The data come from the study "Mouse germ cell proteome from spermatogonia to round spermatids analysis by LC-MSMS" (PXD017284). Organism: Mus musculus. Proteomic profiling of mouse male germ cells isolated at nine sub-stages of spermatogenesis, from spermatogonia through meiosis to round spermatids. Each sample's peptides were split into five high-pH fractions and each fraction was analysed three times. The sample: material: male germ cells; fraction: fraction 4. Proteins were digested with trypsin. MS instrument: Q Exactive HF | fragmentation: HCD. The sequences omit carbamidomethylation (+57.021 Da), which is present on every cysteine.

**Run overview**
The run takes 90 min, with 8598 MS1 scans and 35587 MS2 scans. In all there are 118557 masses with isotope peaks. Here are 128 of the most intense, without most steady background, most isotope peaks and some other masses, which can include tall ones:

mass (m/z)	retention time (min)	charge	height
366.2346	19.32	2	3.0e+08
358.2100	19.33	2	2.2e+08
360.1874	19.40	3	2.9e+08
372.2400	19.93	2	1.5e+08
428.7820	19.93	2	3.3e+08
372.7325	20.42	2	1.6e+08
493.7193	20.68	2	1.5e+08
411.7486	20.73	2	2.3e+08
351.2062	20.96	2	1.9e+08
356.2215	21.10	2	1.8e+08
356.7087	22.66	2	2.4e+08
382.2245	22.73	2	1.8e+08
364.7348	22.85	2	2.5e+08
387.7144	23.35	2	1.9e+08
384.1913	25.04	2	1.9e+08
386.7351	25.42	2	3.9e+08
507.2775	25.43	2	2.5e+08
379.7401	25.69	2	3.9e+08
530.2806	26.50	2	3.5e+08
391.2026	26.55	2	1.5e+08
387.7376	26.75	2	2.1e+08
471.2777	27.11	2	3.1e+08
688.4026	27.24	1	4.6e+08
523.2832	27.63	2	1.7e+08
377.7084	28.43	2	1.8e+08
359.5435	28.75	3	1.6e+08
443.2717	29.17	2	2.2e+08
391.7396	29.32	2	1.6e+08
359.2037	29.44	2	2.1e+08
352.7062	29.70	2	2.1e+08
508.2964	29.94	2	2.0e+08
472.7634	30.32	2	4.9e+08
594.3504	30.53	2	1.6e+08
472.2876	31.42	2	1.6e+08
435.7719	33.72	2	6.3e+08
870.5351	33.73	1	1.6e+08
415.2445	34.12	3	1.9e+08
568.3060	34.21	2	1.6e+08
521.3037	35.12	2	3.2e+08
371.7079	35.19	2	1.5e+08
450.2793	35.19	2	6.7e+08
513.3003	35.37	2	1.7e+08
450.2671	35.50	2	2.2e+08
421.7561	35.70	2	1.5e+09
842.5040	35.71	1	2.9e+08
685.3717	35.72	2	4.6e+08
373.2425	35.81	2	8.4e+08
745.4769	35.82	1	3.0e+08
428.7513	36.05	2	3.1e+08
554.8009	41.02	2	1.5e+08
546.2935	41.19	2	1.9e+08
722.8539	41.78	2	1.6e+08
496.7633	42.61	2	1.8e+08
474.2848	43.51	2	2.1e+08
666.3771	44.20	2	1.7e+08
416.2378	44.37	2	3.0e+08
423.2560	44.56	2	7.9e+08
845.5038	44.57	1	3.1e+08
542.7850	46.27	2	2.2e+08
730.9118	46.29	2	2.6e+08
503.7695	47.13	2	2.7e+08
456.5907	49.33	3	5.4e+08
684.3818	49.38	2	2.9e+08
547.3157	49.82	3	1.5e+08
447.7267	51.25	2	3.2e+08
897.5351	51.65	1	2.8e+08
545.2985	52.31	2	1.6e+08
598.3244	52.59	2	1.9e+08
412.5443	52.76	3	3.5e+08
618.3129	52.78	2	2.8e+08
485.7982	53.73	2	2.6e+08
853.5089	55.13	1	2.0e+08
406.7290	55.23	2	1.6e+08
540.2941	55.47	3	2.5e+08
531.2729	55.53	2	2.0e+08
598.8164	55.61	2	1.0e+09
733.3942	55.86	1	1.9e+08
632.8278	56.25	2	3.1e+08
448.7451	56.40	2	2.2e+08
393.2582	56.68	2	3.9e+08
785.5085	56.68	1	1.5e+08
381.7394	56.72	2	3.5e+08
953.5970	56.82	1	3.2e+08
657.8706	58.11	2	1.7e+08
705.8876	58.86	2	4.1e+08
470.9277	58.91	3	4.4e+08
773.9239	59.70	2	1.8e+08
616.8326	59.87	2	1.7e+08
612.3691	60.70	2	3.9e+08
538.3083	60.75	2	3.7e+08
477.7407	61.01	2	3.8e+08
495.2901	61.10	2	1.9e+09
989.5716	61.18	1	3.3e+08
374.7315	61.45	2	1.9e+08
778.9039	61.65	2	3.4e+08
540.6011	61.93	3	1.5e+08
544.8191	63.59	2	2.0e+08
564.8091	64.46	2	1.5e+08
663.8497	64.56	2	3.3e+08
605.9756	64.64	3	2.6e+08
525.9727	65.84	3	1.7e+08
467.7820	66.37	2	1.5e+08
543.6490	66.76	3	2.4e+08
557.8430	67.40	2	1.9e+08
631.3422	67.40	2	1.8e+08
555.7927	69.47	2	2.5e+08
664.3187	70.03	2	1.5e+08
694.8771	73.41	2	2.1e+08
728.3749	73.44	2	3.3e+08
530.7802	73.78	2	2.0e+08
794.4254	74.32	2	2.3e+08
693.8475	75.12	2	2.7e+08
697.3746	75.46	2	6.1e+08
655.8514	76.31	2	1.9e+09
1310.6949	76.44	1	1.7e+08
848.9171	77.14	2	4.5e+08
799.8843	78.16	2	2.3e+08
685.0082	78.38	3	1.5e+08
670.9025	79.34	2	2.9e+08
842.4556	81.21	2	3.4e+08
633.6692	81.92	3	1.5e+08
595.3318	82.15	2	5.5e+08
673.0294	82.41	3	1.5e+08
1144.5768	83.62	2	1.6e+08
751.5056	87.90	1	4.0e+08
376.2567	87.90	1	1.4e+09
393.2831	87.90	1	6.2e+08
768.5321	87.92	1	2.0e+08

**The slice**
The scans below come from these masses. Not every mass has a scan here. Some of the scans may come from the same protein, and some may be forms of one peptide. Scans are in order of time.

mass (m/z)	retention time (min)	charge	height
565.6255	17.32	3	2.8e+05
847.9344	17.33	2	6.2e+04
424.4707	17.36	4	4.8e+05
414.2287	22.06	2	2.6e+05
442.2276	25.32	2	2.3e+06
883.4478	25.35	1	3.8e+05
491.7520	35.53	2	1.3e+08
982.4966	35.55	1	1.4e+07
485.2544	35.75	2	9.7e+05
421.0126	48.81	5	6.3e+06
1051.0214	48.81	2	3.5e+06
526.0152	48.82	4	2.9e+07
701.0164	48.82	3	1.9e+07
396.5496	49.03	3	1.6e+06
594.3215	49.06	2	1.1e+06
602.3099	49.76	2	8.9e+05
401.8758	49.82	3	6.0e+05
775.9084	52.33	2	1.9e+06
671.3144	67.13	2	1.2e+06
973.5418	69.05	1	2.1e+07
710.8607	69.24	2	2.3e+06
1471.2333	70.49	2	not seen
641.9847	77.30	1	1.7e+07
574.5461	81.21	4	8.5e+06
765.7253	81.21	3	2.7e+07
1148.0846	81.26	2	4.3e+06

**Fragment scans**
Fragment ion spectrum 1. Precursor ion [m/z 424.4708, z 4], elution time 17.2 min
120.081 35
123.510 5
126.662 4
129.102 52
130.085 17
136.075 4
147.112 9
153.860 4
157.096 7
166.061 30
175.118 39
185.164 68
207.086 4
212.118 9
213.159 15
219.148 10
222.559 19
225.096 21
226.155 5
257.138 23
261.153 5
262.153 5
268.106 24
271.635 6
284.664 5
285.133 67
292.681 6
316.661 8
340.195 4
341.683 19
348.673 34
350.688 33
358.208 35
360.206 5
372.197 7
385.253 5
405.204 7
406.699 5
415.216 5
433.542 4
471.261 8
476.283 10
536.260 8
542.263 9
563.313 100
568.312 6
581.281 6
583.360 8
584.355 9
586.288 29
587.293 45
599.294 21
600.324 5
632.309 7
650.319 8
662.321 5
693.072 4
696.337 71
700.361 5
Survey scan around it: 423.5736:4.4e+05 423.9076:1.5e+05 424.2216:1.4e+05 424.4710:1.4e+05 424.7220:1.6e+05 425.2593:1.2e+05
Candidate sequences:
  VLPSHSGIAHPGHTER - 0.99
Ions assigned: [(175.118, "y1+ +R"), (405.204, "y3+ +TE"), (542.263, "y4+ +H"), (271.635, "y4++"), (599.294, "y5+ +G"), (696.337, "y6+ +P"), (348.673, "y6++"), (581.281, "y11++"), (433.542, "y12+++ +H"), (213.159, "b2+ +VL"), (568.312, "b12-H2O++"), (185.164, "a2+")]

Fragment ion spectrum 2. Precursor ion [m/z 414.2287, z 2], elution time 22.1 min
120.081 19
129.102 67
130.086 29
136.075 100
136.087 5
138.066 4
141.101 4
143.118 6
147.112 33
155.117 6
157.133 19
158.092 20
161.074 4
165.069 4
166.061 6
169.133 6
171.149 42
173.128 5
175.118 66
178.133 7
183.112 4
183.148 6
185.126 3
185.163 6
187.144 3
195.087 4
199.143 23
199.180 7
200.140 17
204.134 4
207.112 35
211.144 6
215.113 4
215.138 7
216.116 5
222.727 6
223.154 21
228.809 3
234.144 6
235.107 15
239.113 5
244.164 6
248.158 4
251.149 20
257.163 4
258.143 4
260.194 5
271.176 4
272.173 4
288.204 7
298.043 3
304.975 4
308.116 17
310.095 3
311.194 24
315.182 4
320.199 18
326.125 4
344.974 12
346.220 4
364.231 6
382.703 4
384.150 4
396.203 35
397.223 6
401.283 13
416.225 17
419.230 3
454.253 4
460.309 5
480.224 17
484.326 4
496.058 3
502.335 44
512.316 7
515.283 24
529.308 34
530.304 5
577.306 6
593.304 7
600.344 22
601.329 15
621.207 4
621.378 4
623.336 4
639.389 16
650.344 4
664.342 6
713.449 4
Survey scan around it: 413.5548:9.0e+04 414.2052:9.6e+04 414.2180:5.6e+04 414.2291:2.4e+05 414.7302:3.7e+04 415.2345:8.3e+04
Candidate sequences:
  GMHTIIR - 0.95
Ions assigned: [(175.118, "y1+ +R"), (288.204, "y2+ +I"), (401.283, "y3+ +I"), (502.335, "y4+ +T"), (639.389, "y5+ +H"), (320.199, "y5++"), (326.125, "b3+ +GMH"), (158.092, "y1-NH3+"), (271.176, "y2-NH3+"), (484.326, "y4-H2O+"), (621.378, "y5-H2O+"), (311.194, "y5-H2O++"), (308.116, "b3-H2O+"), (161.074, "a2+")]

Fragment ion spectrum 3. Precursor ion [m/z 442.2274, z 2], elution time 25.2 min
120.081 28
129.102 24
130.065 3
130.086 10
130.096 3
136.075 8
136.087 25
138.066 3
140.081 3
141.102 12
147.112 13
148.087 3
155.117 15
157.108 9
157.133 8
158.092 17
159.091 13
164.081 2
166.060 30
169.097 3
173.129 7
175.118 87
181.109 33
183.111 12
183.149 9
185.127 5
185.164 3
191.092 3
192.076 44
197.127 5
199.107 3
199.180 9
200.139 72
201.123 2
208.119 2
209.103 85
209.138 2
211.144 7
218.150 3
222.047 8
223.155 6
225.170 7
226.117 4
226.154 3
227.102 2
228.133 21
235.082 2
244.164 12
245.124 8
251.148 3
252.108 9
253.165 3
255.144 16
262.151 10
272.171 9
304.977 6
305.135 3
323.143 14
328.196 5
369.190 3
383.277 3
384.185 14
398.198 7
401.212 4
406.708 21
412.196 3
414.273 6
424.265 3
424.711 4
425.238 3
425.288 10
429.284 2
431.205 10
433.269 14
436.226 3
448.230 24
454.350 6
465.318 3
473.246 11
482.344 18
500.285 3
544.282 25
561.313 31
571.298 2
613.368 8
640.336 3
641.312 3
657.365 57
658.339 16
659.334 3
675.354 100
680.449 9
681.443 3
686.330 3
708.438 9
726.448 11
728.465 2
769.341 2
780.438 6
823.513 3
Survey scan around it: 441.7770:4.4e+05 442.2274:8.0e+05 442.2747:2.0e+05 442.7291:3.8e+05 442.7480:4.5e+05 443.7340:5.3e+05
Candidate sequences:
  AHNIWSR - 0.99
Ions assigned: [(175.118, "y1+ +R"), (262.151, "y2+ +S"), (448.230, "y3+ +W"), (561.313, "y4+ +I"), (675.354, "y5+ +N"), (406.708, "y6++ +H"), (209.103, "b2+ +AH"), (323.143, "b3+ +N"), (436.226, "b4+ +I"), (157.108, "y1-H2O+"), (158.092, "y1-NH3+"), (245.124, "y2-NH3+"), (431.205, "y3-NH3+"), (544.282, "y4-NH3+"), (398.198, "y6-NH3++"), (191.092, "b2-H2O+"), (305.135, "b3-H2O+"), (181.109, "a2+"), (200.139, "int. NI-CO"), (228.133, "int. NI"), (252.108, "int. HN"), (159.091, "immonium W")]
Probably mixed in: RLIVPER (2+, m/z 441.78): b3+ 383.277, y3+ 401.212, b4+ 482.344, y5+ 613.368, b6+ 708.438, y6+ 726.448

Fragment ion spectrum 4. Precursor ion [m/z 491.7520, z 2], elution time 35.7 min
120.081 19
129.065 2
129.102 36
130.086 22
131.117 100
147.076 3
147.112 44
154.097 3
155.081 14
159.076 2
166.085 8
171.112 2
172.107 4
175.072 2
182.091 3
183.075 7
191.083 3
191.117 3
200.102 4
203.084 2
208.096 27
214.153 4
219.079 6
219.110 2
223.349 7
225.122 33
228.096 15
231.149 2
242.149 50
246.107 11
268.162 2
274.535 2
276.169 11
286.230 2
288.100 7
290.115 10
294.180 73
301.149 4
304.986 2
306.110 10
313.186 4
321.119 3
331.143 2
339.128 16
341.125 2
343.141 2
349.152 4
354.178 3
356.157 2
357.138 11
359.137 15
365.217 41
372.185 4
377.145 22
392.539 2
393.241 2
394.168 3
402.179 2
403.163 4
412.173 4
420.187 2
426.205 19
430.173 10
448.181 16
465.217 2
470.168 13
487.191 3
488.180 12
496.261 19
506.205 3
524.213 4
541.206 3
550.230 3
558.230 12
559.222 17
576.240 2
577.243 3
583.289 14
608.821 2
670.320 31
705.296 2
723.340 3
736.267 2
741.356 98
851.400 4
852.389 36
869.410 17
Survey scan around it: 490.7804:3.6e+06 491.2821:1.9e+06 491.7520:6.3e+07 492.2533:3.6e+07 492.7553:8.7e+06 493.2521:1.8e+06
Candidate sequences:
  IQASSMAFK - 0.99
Ions assigned: [(147.112, "y1+ +K"), (294.180, "y2+ +F"), (365.217, "y3+ +A"), (496.261, "y4+ +M"), (583.289, "y5+ +S"), (670.320, "y6+ +S"), (741.356, "y7+ +A"), (869.410, "y8+ +Q"), (242.149, "b2+ +IQ"), (313.186, "b3+ +A"), (129.102, "y1-H2O+"), (130.086, "y1-NH3+"), (276.169, "y2-H2O+"), (723.340, "y7-H2O+"), (851.400, "y8-H2O+"), (852.389, "y8-NH3+"), (426.205, "y8-H2O++"), (225.122, "b2-NH3+"), (214.153, "a2+"), (147.076, "int. SS-CO"), (159.076, "int. AS"), (172.107, "int. QA-CO"), (175.072, "int. SS"), (191.083, "int. SM-CO"), (191.117, "int. AF-CO"), (200.102, "int. QA"), (203.084, "int. MA"), (219.079, "int. SM"), (219.110, "int. AF"), (228.096, "int. ASS-H2O"), (246.107, "int. ASS"), (288.100, "int. SSM-H2O"), (290.115, "int. SMA"), (306.110, "int. SSM"), (377.145, "int. ASSM"), (120.081, "immonium F")]

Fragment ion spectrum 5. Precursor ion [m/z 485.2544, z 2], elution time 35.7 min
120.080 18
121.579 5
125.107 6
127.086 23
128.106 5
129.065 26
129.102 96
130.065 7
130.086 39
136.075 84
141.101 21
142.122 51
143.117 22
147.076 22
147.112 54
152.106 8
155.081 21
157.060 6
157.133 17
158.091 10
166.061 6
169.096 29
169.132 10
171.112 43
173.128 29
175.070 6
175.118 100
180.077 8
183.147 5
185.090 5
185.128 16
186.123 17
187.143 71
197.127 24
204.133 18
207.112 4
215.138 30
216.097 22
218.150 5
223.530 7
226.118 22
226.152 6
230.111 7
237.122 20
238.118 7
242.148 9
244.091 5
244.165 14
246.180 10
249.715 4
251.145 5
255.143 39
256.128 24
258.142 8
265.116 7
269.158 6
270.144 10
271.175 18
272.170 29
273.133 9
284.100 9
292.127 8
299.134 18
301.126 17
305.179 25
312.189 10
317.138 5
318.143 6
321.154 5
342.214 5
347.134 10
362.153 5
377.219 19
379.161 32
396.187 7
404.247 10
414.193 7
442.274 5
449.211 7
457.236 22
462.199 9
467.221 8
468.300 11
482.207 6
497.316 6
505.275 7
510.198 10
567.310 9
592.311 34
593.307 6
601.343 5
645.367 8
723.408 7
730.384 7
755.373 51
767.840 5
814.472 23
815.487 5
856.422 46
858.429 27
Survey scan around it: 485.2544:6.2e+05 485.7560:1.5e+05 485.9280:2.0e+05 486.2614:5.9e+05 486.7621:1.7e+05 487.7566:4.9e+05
Candidate sequences:
  ITYSQMVK - 0.99
Ions assigned: [(147.112, "y1+ +K"), (246.180, "y2+ +V"), (377.219, "y3+ +M"), (505.275, "y4+ +Q"), (592.311, "y5+ +S"), (755.373, "y6+ +Y"), (856.422, "y7+ +T"), (215.138, "b2+ +IT"), (129.102, "y1-H2O+"), (130.086, "y1-NH3+"), (197.127, "b2-H2O+"), (187.143, "a2+"), (347.134, "int. SQM"), (379.161, "int. YSQ"), (510.198, "int. YSQM"), (136.075, "immonium Y")]

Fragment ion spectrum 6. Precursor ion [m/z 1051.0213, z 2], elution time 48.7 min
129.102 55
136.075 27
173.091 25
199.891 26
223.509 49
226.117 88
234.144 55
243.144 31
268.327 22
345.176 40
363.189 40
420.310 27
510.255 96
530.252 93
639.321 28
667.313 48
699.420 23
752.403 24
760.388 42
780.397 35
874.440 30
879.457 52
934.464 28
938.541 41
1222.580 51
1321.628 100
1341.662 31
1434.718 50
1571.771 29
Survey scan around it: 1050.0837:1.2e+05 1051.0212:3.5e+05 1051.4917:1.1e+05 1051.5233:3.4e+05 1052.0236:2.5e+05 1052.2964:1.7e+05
Candidate sequences:
  TANKDHLVNAYNHLFESK - 0.99
Ions assigned: [(234.144, "y2+ +SK"), (363.189, "y3+ +E"), (510.255, "y4+ +F"), (760.388, "y6+ +HL"), (874.440, "y7+ +N"), (1222.580, "y10+ +NAY"), (1321.628, "y11+ +V"), (1434.718, "y12+ +L"), (1571.771, "y13+ +H"), (173.091, "b2+ +TA"), (530.252, "b5+ +NKD"), (667.313, "b6+ +H"), (780.397, "b7+ +L"), (879.457, "b8+ +V"), (1341.662, "b12+"), (934.464, "b16++"), (129.102, "y1-H2O+"), (345.176, "y3-H2O+"), (639.321, "a6+"), (752.403, "a7+"), (243.144, "int. NK"), (136.075, "immonium Y")]

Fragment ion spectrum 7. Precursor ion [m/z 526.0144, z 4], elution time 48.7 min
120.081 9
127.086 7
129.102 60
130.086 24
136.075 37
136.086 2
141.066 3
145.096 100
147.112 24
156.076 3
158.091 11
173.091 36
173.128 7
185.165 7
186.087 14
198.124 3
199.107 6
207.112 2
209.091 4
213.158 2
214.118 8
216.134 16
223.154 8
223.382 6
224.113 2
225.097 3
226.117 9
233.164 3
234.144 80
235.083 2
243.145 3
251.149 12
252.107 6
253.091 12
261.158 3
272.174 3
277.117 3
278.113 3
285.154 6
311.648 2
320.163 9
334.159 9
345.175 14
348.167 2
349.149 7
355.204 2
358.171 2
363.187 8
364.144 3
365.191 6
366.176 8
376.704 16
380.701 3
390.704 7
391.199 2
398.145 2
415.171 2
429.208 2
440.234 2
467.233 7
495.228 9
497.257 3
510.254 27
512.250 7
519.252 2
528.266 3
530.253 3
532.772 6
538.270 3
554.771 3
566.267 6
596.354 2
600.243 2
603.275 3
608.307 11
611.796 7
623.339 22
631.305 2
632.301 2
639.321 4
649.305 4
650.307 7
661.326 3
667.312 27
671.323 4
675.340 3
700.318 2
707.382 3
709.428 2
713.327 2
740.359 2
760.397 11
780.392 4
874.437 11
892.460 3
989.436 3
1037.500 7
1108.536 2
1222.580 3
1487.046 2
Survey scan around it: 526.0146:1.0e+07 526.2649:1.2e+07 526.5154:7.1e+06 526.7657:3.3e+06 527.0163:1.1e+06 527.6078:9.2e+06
Same neutral mass as scan 6, in a different charge state and at about the same time. Shared peaks include that scan's b6+, b7+, y2+, y3+, y4+, y6+, y7+ and y10+.
Candidate sequences:
  TANKDHLVNAYNHLFESK - 0.99
Ions assigned: [(147.112, "y1+ +K"), (234.144, "y2+ +S"), (363.187, "y3+ +E"), (510.254, "y4+ +F"), (623.339, "y5+ +L"), (760.397, "y6+ +H"), (380.701, "y6++"), (874.437, "y7+ +N"), (1037.500, "y8+ +Y"), (519.252, "y8++"), (1108.536, "y9+ +A"), (554.771, "y9++"), (1222.580, "y10+ +N"), (611.796, "y10++"), (661.326, "y11++ +V"), (173.091, "b2+ +TA"), (530.253, "b5+ +NKD"), (667.312, "b6+ +H"), (334.159, "b6++"), (780.392, "b7+ +L"), (390.704, "b7++"), (440.234, "b8++ +V"), (497.257, "b9++ +N"), (532.772, "b10++ +A"), (671.323, "b12++ +YN"), (129.102, "y1-H2O+"), (130.086, "y1-NH3+"), (216.134, "y2-H2O+"), (345.175, "y3-H2O+"), (429.208, "y7-NH3++"), (603.275, "y10-NH3++"), (512.250, "b5-H2O+"), (649.305, "b6-H2O+"), (145.096, "a2+"), (639.321, "a6+"), (158.091, "int. AN-CO"), (185.165, "int. LV-CO"), (186.087, "int. AN"), (213.158, "int. LV"), (214.118, "int. VN"), (223.154, "int. HL-CO"), (224.113, "int. NH-CO"), (225.097, "int. DH-CO"), (233.164, "int. LF-CO"), (243.145, "int. NK"), (251.149, "int. HL"), (252.107, "int. NH"), (253.091, "int. DH"), (261.158, "int. LF"), (277.117, "int. FE"), (278.113, "int. YN"), (285.154, "int. VNA"), (349.149, "int. NAY"), (358.171, "int. NKD"), (365.191, "int. NHL"), (366.176, "int. DHL"), (415.171, "int. YNH"), (495.228, "int. NKDH"), (120.081, "immonium F"), (136.075, "immonium Y")]

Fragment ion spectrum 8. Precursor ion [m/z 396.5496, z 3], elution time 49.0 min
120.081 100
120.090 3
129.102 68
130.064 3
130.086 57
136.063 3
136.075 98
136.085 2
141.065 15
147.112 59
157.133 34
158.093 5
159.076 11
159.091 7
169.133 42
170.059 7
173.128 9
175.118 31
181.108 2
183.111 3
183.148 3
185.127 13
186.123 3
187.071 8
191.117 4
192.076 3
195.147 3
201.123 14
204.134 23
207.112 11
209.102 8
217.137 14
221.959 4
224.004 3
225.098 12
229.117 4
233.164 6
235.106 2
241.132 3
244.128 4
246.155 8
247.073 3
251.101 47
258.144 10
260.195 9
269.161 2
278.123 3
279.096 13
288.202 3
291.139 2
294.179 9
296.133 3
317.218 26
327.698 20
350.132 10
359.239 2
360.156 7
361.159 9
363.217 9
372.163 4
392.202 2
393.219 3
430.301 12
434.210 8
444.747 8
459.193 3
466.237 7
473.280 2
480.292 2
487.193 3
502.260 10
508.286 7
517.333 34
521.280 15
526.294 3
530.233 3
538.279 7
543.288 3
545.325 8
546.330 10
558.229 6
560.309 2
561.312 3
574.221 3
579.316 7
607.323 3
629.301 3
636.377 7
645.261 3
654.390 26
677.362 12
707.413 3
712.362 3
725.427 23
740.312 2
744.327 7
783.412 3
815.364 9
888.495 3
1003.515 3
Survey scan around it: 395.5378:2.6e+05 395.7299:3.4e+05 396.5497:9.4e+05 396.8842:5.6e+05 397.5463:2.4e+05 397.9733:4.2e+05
Candidate sequences:
  LADYAHSLGLK - 0.99
Ions assigned: [(147.112, "y1+ +K"), (260.195, "y2+ +L"), (317.218, "y3+ +G"), (430.301, "y4+ +L"), (517.333, "y5+ +S"), (654.390, "y6+ +H"), (327.698, "y6++"), (725.427, "y7+ +A"), (363.217, "y7++"), (888.495, "y8+ +Y"), (444.747, "y8++"), (1003.515, "y9+ +D"), (502.260, "y9++"), (185.127, "b2+ +LA"), (129.102, "y1-H2O+"), (130.086, "y1-NH3+"), (636.377, "y6-H2O+"), (707.413, "y7-H2O+"), (157.133, "a2+"), (258.144, "int. SLG"), (278.123, "int. AHS-H2O"), (296.133, "int. AHS"), (350.132, "int. ADY"), (372.163, "int. YAH"), (459.193, "int. YAHS"), (487.193, "int. DYAH"), (136.075, "immonium Y")]

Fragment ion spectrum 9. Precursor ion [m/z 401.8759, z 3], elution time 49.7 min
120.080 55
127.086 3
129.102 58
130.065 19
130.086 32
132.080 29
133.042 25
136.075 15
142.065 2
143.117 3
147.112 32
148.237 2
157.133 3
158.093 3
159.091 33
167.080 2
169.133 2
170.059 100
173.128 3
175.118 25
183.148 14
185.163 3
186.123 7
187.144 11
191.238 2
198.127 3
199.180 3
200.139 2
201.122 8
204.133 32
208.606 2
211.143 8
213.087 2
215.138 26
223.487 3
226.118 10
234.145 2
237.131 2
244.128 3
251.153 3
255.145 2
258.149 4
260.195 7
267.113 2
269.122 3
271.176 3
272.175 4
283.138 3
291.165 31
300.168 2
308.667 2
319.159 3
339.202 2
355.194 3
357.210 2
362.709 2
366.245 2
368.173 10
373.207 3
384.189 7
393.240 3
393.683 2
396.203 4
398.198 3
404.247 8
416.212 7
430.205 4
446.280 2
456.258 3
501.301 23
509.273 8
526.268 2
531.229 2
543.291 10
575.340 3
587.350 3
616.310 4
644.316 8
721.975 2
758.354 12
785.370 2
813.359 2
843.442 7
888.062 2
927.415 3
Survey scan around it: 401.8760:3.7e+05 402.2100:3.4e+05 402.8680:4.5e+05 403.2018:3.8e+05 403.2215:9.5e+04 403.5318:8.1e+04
Candidate sequences:
  DKWLCPLSGK - 0.99
Ions assigned: [(147.112, "y1+ +K"), (204.133, "y2+ +G"), (291.165, "y3+ +S"), (404.247, "y4+ +L"), (501.301, "y5+ +P"), (251.153, "y5++"), (244.128, "b2+ +DK"), (430.205, "b3+ +W"), (543.291, "b4+ +L"), (129.102, "y1-H2O+"), (130.086, "y1-NH3+"), (186.123, "y2-H2O+"), (226.118, "b2-H2O+"), (526.268, "b4-NH3+"), (396.203, "p-NH3+++"), (355.194, "int. PLSG"), (133.042, "immonium C(cam)"), (159.091, "immonium W")]
Probably mixed in: MVHYLFPDGK (3+, m/z 402.87): y3+ 319.159, b3+ 368.173, y4+ 416.212, b5+ 644.316

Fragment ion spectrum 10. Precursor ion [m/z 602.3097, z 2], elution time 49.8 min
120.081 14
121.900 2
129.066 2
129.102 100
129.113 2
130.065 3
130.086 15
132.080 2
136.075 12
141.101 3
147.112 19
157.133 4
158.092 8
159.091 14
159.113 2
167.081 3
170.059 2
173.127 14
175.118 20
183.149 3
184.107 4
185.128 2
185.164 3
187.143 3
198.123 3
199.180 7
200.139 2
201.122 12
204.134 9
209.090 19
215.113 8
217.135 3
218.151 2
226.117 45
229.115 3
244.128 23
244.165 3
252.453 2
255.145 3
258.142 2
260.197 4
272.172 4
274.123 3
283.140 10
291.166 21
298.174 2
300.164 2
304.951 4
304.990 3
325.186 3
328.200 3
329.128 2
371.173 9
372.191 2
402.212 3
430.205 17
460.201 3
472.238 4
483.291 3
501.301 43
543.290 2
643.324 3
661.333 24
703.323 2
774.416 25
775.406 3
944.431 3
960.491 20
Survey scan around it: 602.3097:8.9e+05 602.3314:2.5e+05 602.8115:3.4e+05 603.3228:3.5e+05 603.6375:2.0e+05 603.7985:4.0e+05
Same neutral mass as scan 9, in a different charge state and at about the same time. Recurring here: scan 9's b2+, b3+, b4+, y1+, y2+, y3+ and y5+.
Candidate sequences:
  DKWLCPLSGK - 0.99
Ions assigned: [(147.112, "y1+ +K"), (204.134, "y2+ +G"), (291.166, "y3+ +S"), (501.301, "y5+ +PL"), (661.333, "y6+ +C"), (774.416, "y7+ +L"), (960.491, "y8+ +W"), (244.128, "b2+ +DK"), (430.205, "b3+ +W"), (543.290, "b4+ +L"), (703.323, "b5+ +C"), (129.102, "y1-H2O+"), (130.086, "y1-NH3+"), (483.291, "y5-H2O+"), (643.324, "y6-H2O+"), (472.238, "y8-NH3++"), (226.117, "b2-H2O+"), (402.212, "a3+"), (173.127, "int. LS-CO"), (201.122, "int. LS"), (258.142, "int. LSG"), (274.123, "int. LC"), (298.174, "int. PLS"), (371.173, "int. LCP"), (460.201, "int. WLC"), (159.091, "immonium W")]

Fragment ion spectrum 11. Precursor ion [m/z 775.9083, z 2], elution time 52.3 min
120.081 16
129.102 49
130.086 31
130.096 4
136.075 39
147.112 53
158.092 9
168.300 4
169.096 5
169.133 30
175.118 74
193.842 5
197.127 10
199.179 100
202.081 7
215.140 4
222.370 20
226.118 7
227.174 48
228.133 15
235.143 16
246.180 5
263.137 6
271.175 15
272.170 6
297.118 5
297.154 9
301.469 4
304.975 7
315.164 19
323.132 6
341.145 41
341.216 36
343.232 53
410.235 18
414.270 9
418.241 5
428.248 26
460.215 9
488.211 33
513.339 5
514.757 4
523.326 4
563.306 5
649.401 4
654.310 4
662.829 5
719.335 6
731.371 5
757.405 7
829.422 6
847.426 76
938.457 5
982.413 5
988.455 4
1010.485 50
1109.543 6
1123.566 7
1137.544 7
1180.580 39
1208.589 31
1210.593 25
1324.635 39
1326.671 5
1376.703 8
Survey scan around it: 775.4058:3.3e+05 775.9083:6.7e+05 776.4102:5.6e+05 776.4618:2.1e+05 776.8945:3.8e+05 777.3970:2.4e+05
Candidate sequences:
  LINSLYPEGQAPVK with a sodium ion in place of a proton (+21.982 Da); the site is not settled - 0.90
Ions assigned: [(147.112, "y1+ +K"), (246.180, "y2+ +V"), (343.232, "y3+ +P"), (414.270, "y4+ +A"), (847.426, "y8+"), (1010.485, "y9+ +Y"), (1123.566, "y10+ +L"), (1210.593, "y11+ +S"), (1324.635, "y12+ +N"), (662.829, "y12++"), (227.174, "b2+ +LI"), (341.216, "b3+ +N"), (428.248, "b4+ +S"), (1137.544, "b10+"), (1208.589, "b11+ +A"), (129.102, "y1-H2O+"), (130.086, "y1-NH3+"), (829.422, "y8-H2O+"), (654.310, "y12-NH3++"), (410.235, "b4-H2O+"), (523.326, "b5-H2O+"), (199.179, "a2+"), (169.096, "int. AP"), (169.133, "int. PV-CO"), (197.127, "int. PV"), (202.081, "int. NS"), (228.133, "int. IN"), (297.154, "int. QAP"), (315.164, "int. INS"), (136.075, "immonium Y")]

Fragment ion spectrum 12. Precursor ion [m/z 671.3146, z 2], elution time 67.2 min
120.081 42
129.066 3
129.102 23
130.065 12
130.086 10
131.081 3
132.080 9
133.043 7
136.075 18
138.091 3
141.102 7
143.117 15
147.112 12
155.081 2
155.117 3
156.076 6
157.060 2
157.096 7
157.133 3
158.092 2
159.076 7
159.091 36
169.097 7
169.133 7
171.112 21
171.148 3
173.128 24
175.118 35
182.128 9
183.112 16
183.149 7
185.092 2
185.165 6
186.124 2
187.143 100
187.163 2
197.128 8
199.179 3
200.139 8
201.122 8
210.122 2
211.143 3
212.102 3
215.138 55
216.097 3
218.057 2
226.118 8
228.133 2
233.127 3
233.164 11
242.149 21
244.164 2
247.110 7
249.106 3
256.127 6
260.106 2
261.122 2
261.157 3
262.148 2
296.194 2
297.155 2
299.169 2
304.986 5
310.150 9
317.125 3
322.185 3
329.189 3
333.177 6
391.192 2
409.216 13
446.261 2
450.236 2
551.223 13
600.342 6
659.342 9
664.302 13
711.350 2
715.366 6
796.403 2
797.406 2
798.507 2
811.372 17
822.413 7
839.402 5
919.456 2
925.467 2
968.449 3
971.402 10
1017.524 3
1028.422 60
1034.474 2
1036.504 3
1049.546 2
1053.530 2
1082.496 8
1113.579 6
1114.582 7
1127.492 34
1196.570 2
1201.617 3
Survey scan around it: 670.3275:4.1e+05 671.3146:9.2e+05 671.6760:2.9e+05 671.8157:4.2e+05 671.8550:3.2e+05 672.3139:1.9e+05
Candidate sequences:
  TLVGCFLCTDR - 0.99
Ions assigned: [(175.118, "y1+ +R"), (391.192, "y3+ +TD"), (551.223, "y4+ +C"), (664.302, "y5+ +L"), (811.372, "y6+ +F"), (971.402, "y7+ +C"), (1028.422, "y8+ +G"), (1127.492, "y9+ +V"), (215.138, "b2+ +TL"), (158.092, "y1-NH3+"), (197.128, "b2-H2O+"), (296.194, "b3-H2O+"), (1034.474, "b9-H2O+"), (187.143, "a2+"), (129.102, "int. VG-CO"), (157.096, "int. VG"), (218.057, "int. GC"), (233.164, "int. FL-CO"), (261.157, "int. FL"), (317.125, "int. VGC"), (120.081, "immonium F"), (133.043, "immonium C(cam)")]

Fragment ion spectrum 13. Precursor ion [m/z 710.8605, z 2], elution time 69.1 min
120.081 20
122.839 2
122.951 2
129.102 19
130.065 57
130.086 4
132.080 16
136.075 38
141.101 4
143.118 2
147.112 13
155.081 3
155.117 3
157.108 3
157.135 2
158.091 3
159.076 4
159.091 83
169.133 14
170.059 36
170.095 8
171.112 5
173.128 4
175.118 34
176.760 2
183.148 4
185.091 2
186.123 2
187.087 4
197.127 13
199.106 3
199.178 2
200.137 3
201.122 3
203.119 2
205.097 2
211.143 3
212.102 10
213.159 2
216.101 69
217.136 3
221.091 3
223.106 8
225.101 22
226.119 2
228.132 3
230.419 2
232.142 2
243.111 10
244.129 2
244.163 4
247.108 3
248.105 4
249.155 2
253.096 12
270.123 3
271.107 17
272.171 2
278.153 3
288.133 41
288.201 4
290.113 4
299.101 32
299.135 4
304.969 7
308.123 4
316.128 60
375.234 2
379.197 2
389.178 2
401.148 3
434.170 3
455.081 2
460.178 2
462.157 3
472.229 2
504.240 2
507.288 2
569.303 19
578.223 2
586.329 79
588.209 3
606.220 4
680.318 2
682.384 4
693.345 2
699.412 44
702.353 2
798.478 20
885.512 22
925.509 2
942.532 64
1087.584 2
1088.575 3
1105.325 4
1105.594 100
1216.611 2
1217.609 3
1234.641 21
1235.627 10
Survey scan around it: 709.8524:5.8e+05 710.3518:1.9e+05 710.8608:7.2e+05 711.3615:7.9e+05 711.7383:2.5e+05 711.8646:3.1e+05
Candidate sequences:
  WEYGSVLPNSLR - 0.99
Ions assigned: [(175.118, "y1+ +R"), (288.201, "y2+ +L"), (375.234, "y3+ +S"), (586.329, "y5+ +PN"), (699.412, "y6+ +L"), (798.478, "y7+ +V"), (885.512, "y8+ +S"), (942.532, "y9+ +G"), (1105.594, "y10+ +Y"), (1234.641, "y11+ +E"), (316.128, "b2+ +WE"), (157.108, "y1-H2O+"), (158.091, "y1-NH3+"), (569.303, "y5-NH3+"), (682.384, "y6-NH3+"), (925.509, "y9-NH3+"), (1087.584, "y10-H2O+"), (1088.575, "y10-NH3+"), (1217.609, "y11-NH3+"), (288.133, "a2+"), (702.353, "p-NH3++"), (173.128, "int. SL-CO"), (183.148, "int. LP-CO"), (201.122, "int. SL"), (211.143, "int. LP"), (212.102, "int. PN"), (213.159, "int. VL"), (221.091, "int. YG"), (226.119, "int. GSV-H2O"), (244.129, "int. GSV"), (290.113, "int. YGS-H2O"), (299.135, "int. PNS"), (308.123, "int. YGS"), (136.075, "immonium Y"), (159.091, "immonium W")]

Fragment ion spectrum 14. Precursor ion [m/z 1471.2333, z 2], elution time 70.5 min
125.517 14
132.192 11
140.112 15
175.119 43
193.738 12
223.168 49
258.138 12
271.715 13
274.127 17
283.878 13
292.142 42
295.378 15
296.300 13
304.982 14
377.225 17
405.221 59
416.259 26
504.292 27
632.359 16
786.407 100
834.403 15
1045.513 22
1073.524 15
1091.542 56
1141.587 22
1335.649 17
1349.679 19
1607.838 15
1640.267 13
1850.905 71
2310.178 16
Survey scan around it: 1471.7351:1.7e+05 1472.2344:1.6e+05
Candidate sequences:
  GPHLVQSDGTVPFWAHAGNAIPSADQIR - 0.90
Ions assigned: [(175.119, "y1+ +R"), (416.259, "y3+ +QI"), (786.407, "y7+"), (1141.587, "y11+"), (1349.679, "y13+ +HA"), (1850.905, "y17+"), (292.142, "b3+ +GPH"), (405.221, "b4+ +L"), (504.292, "b5+ +V"), (632.359, "b6+ +Q"), (834.403, "b8+ +SD"), (1091.542, "b11+ +GTV"), (1335.649, "b13+ +PF"), (1045.513, "y20-H2O++"), (274.127, "b3-H2O+"), (1073.524, "b11-H2O+"), (377.225, "a4+")]

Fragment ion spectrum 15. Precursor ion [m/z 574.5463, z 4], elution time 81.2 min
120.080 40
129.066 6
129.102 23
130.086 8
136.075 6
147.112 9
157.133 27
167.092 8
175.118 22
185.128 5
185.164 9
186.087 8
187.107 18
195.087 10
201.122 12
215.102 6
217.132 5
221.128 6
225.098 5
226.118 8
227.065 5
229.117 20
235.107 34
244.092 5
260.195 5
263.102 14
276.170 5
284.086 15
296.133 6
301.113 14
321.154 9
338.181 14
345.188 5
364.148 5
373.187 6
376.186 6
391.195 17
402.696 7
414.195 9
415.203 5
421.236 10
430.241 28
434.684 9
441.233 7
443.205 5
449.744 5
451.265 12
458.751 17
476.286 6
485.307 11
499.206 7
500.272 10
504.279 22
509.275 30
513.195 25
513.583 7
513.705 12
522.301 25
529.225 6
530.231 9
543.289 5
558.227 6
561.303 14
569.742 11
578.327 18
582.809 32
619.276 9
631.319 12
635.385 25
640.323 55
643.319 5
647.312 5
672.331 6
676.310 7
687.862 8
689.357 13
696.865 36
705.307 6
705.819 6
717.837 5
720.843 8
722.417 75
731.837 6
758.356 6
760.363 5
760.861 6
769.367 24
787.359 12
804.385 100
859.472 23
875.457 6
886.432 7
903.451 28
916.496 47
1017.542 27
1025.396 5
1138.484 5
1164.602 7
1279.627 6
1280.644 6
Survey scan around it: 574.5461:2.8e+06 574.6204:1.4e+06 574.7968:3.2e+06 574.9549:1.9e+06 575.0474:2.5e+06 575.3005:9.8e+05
Candidate sequences:
  KFDLGQDVIDFTGHSLALYR - 0.99
Ions assigned: [(175.118, "y1+ +R"), (338.181, "y2+ +Y"), (451.265, "y3+ +L"), (522.301, "y4+ +A"), (635.385, "y5+ +L"), (722.417, "y6+ +S"), (859.472, "y7+ +H"), (430.241, "y7++"), (916.496, "y8+ +G"), (458.751, "y8++"), (1017.542, "y9+ +T"), (509.275, "y9++"), (1164.602, "y10+ +F"), (582.809, "y10++"), (1279.627, "y11+ +D"), (640.323, "y11++"), (696.865, "y12++ +I"), (276.170, "b2+ +KF"), (391.195, "b3+ +D"), (504.279, "b4+ +L"), (561.303, "b5+ +G"), (689.357, "b6+ +Q"), (804.385, "b7+ +D"), (402.696, "b7++"), (903.451, "b8+ +V"), (321.154, "y2-NH3+"), (421.236, "y7-H2O++"), (449.744, "y8-H2O++"), (500.272, "y9-H2O++"), (687.862, "y12-H2O++"), (373.187, "b3-H2O+"), (543.289, "b5-H2O+"), (672.331, "b6-NH3+"), (787.359, "b7-NH3+"), (886.432, "b8-NH3+"), (476.286, "a4+"), (875.457, "a8+"), (157.133, "int. LA-CO"), (167.092, "int. GH-CO"), (185.128, "int. LA"), (186.087, "int. GQ"), (187.107, "int. DV-CO"), (195.087, "int. GH"), (201.122, "int. SL"), (215.102, "int. DV"), (225.098, "int. HS"), (229.117, "int. DL"), (235.107, "int. FD-CO"), (244.092, "int. QD"), (263.102, "int. FD"), (296.133, "int. TGH"), (301.113, "int. GQD"), (364.148, "int. DFT"), (376.186, "int. FDL"), (414.195, "int. DLGQ"), (443.205, "int. FTGH"), (120.080, "immonium F"), (136.075, "immonium Y")]

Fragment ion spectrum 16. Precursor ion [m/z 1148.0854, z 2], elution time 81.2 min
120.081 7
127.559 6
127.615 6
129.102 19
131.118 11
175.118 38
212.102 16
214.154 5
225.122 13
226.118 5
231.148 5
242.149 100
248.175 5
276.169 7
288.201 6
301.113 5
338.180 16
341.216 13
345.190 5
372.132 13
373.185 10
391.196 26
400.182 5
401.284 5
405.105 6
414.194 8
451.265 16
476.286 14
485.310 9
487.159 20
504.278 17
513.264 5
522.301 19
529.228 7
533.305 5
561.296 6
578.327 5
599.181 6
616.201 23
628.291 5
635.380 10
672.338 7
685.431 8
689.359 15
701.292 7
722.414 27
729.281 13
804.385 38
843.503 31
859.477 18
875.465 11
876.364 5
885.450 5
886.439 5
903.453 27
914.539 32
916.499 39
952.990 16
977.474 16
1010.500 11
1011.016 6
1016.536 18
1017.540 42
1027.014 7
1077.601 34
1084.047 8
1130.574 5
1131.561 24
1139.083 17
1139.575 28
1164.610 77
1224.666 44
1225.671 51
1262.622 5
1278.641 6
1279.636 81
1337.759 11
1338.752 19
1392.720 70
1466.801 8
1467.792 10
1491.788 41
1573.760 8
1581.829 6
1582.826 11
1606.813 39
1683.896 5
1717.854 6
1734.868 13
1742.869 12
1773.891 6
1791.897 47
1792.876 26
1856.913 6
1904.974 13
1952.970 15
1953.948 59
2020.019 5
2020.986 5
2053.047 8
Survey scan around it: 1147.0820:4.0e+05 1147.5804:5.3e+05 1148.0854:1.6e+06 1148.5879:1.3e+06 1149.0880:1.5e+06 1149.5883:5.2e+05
Same neutral mass as scan 15, at another charge and at about the same time. The peaks in common include scan 15's y4+, y5+, y6+, y7+, y8+, y9+, y10+ and y11+.
Candidate sequences:
  KFDLGQDVIDFTGHSLALYR - 0.99
Ions assigned: [(175.118, "y1+ +R"), (338.180, "y2+ +Y"), (451.265, "y3+ +L"), (522.301, "y4+ +A"), (635.380, "y5+ +L"), (722.414, "y6+ +S"), (859.477, "y7+ +H"), (916.499, "y8+ +G"), (1017.540, "y9+ +T"), (1164.610, "y10+ +F"), (1279.636, "y11+ +D"), (1392.720, "y12+ +I"), (1491.788, "y13+ +V"), (1606.813, "y14+ +D"), (1734.868, "y15+ +Q"), (1791.897, "y16+ +G"), (1904.974, "y17+ +L"), (952.990, "y17++"), (2020.019, "y18+ +D"), (1010.500, "y18++"), (1084.047, "y19++ +F"), (276.169, "b2+ +KF"), (391.196, "b3+ +D"), (504.278, "b4+ +L"), (561.296, "b5+ +G"), (689.359, "b6+ +Q"), (804.385, "b7+ +D"), (903.453, "b8+ +V"), (1016.536, "b9+ +I"), (1131.561, "b10+ +D"), (1278.641, "b11+ +F"), (1573.760, "b14+ +TGH"), (1262.622, "y11-NH3+"), (1717.854, "y15-NH3+"), (373.185, "b3-H2O+"), (672.338, "b6-NH3+"), (885.450, "b8-H2O+"), (248.175, "a2+"), (476.286, "a4+"), (533.305, "a5+"), (1139.083, "p-H2O++"), (1139.575, "p-NH3++"), (301.113, "int. GQD"), (400.182, "int. GQDV"), (414.194, "int. DLGQ"), (120.081, "immonium F")]

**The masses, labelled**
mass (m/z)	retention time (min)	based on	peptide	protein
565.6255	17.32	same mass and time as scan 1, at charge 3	VLPSHSGIAHPGHTER	a variant or close relative of Predicted gene 15107 (B1B0X0)
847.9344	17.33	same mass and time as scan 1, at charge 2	VLPSHSGIAHPGHTER	a variant or close relative of Predicted gene 15107 (B1B0X0)
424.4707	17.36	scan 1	VLPSHSGIAHPGHTER	a variant or close relative of Predicted gene 15107 (B1B0X0)
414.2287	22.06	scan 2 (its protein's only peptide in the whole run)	GMHTIIR	Uckl1 (rests on one peptide)
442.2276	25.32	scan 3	AHNIWSR	Predicted gene 15107 (B1B0X0)
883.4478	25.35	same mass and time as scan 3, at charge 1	AHNIWSR	Predicted gene 15107 (B1B0X0)
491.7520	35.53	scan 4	IQASSMAFK	Tagln2
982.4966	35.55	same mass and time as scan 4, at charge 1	IQASSMAFK	Tagln2
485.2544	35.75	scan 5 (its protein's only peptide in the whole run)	ITYSQMVK	Chml (rests on one peptide)
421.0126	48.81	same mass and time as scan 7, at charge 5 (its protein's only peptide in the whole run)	TANKDHLVNAYNHLFESK	Fkbp3 (rests on one peptide)
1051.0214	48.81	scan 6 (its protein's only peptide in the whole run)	TANKDHLVNAYNHLFESK	Fkbp3 (rests on one peptide)
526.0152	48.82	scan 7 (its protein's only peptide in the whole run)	TANKDHLVNAYNHLFESK	Fkbp3 (rests on one peptide)
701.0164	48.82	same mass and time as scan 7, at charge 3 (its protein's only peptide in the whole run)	TANKDHLVNAYNHLFESK	Fkbp3 (rests on one peptide)
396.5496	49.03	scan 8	LADYAHSLGLK	Naga
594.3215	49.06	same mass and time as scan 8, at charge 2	LADYAHSLGLK	Naga
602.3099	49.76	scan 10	DKWLCPLSGK	Srrt
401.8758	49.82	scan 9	DKWLCPLSGK	Srrt
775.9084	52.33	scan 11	LINSLYPEGQAPVK + a sodium ion in place of a proton (+21.982 Da) (site open)	Tagln2
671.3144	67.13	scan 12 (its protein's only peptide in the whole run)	TLVGCFLCTDR	Naa38 (rests on one peptide)
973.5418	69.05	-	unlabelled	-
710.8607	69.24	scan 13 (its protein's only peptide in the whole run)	WEYGSVLPNSLR	Gins1 (rests on one peptide)
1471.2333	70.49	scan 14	GPHLVQSDGTVPFWAHAGNAIPSADQIR	Lman1
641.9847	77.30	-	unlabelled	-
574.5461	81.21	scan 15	KFDLGQDVIDFTGHSLALYR	Gdi2
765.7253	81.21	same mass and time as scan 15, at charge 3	KFDLGQDVIDFTGHSLALYR	Gdi2
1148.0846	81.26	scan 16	KFDLGQDVIDFTGHSLALYR	Gdi2

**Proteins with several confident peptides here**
- Scans 1 and 3: 2 peptides of Predicted gene 15107 (Gm15107, B1B0X0) or of its close relatives.
- Scans 4 and 11: 2 peptides of Transgelin-2 (Tagln2, Q9WVA4). These scans cover residues 65-78 and 80-88 of its 199 residues.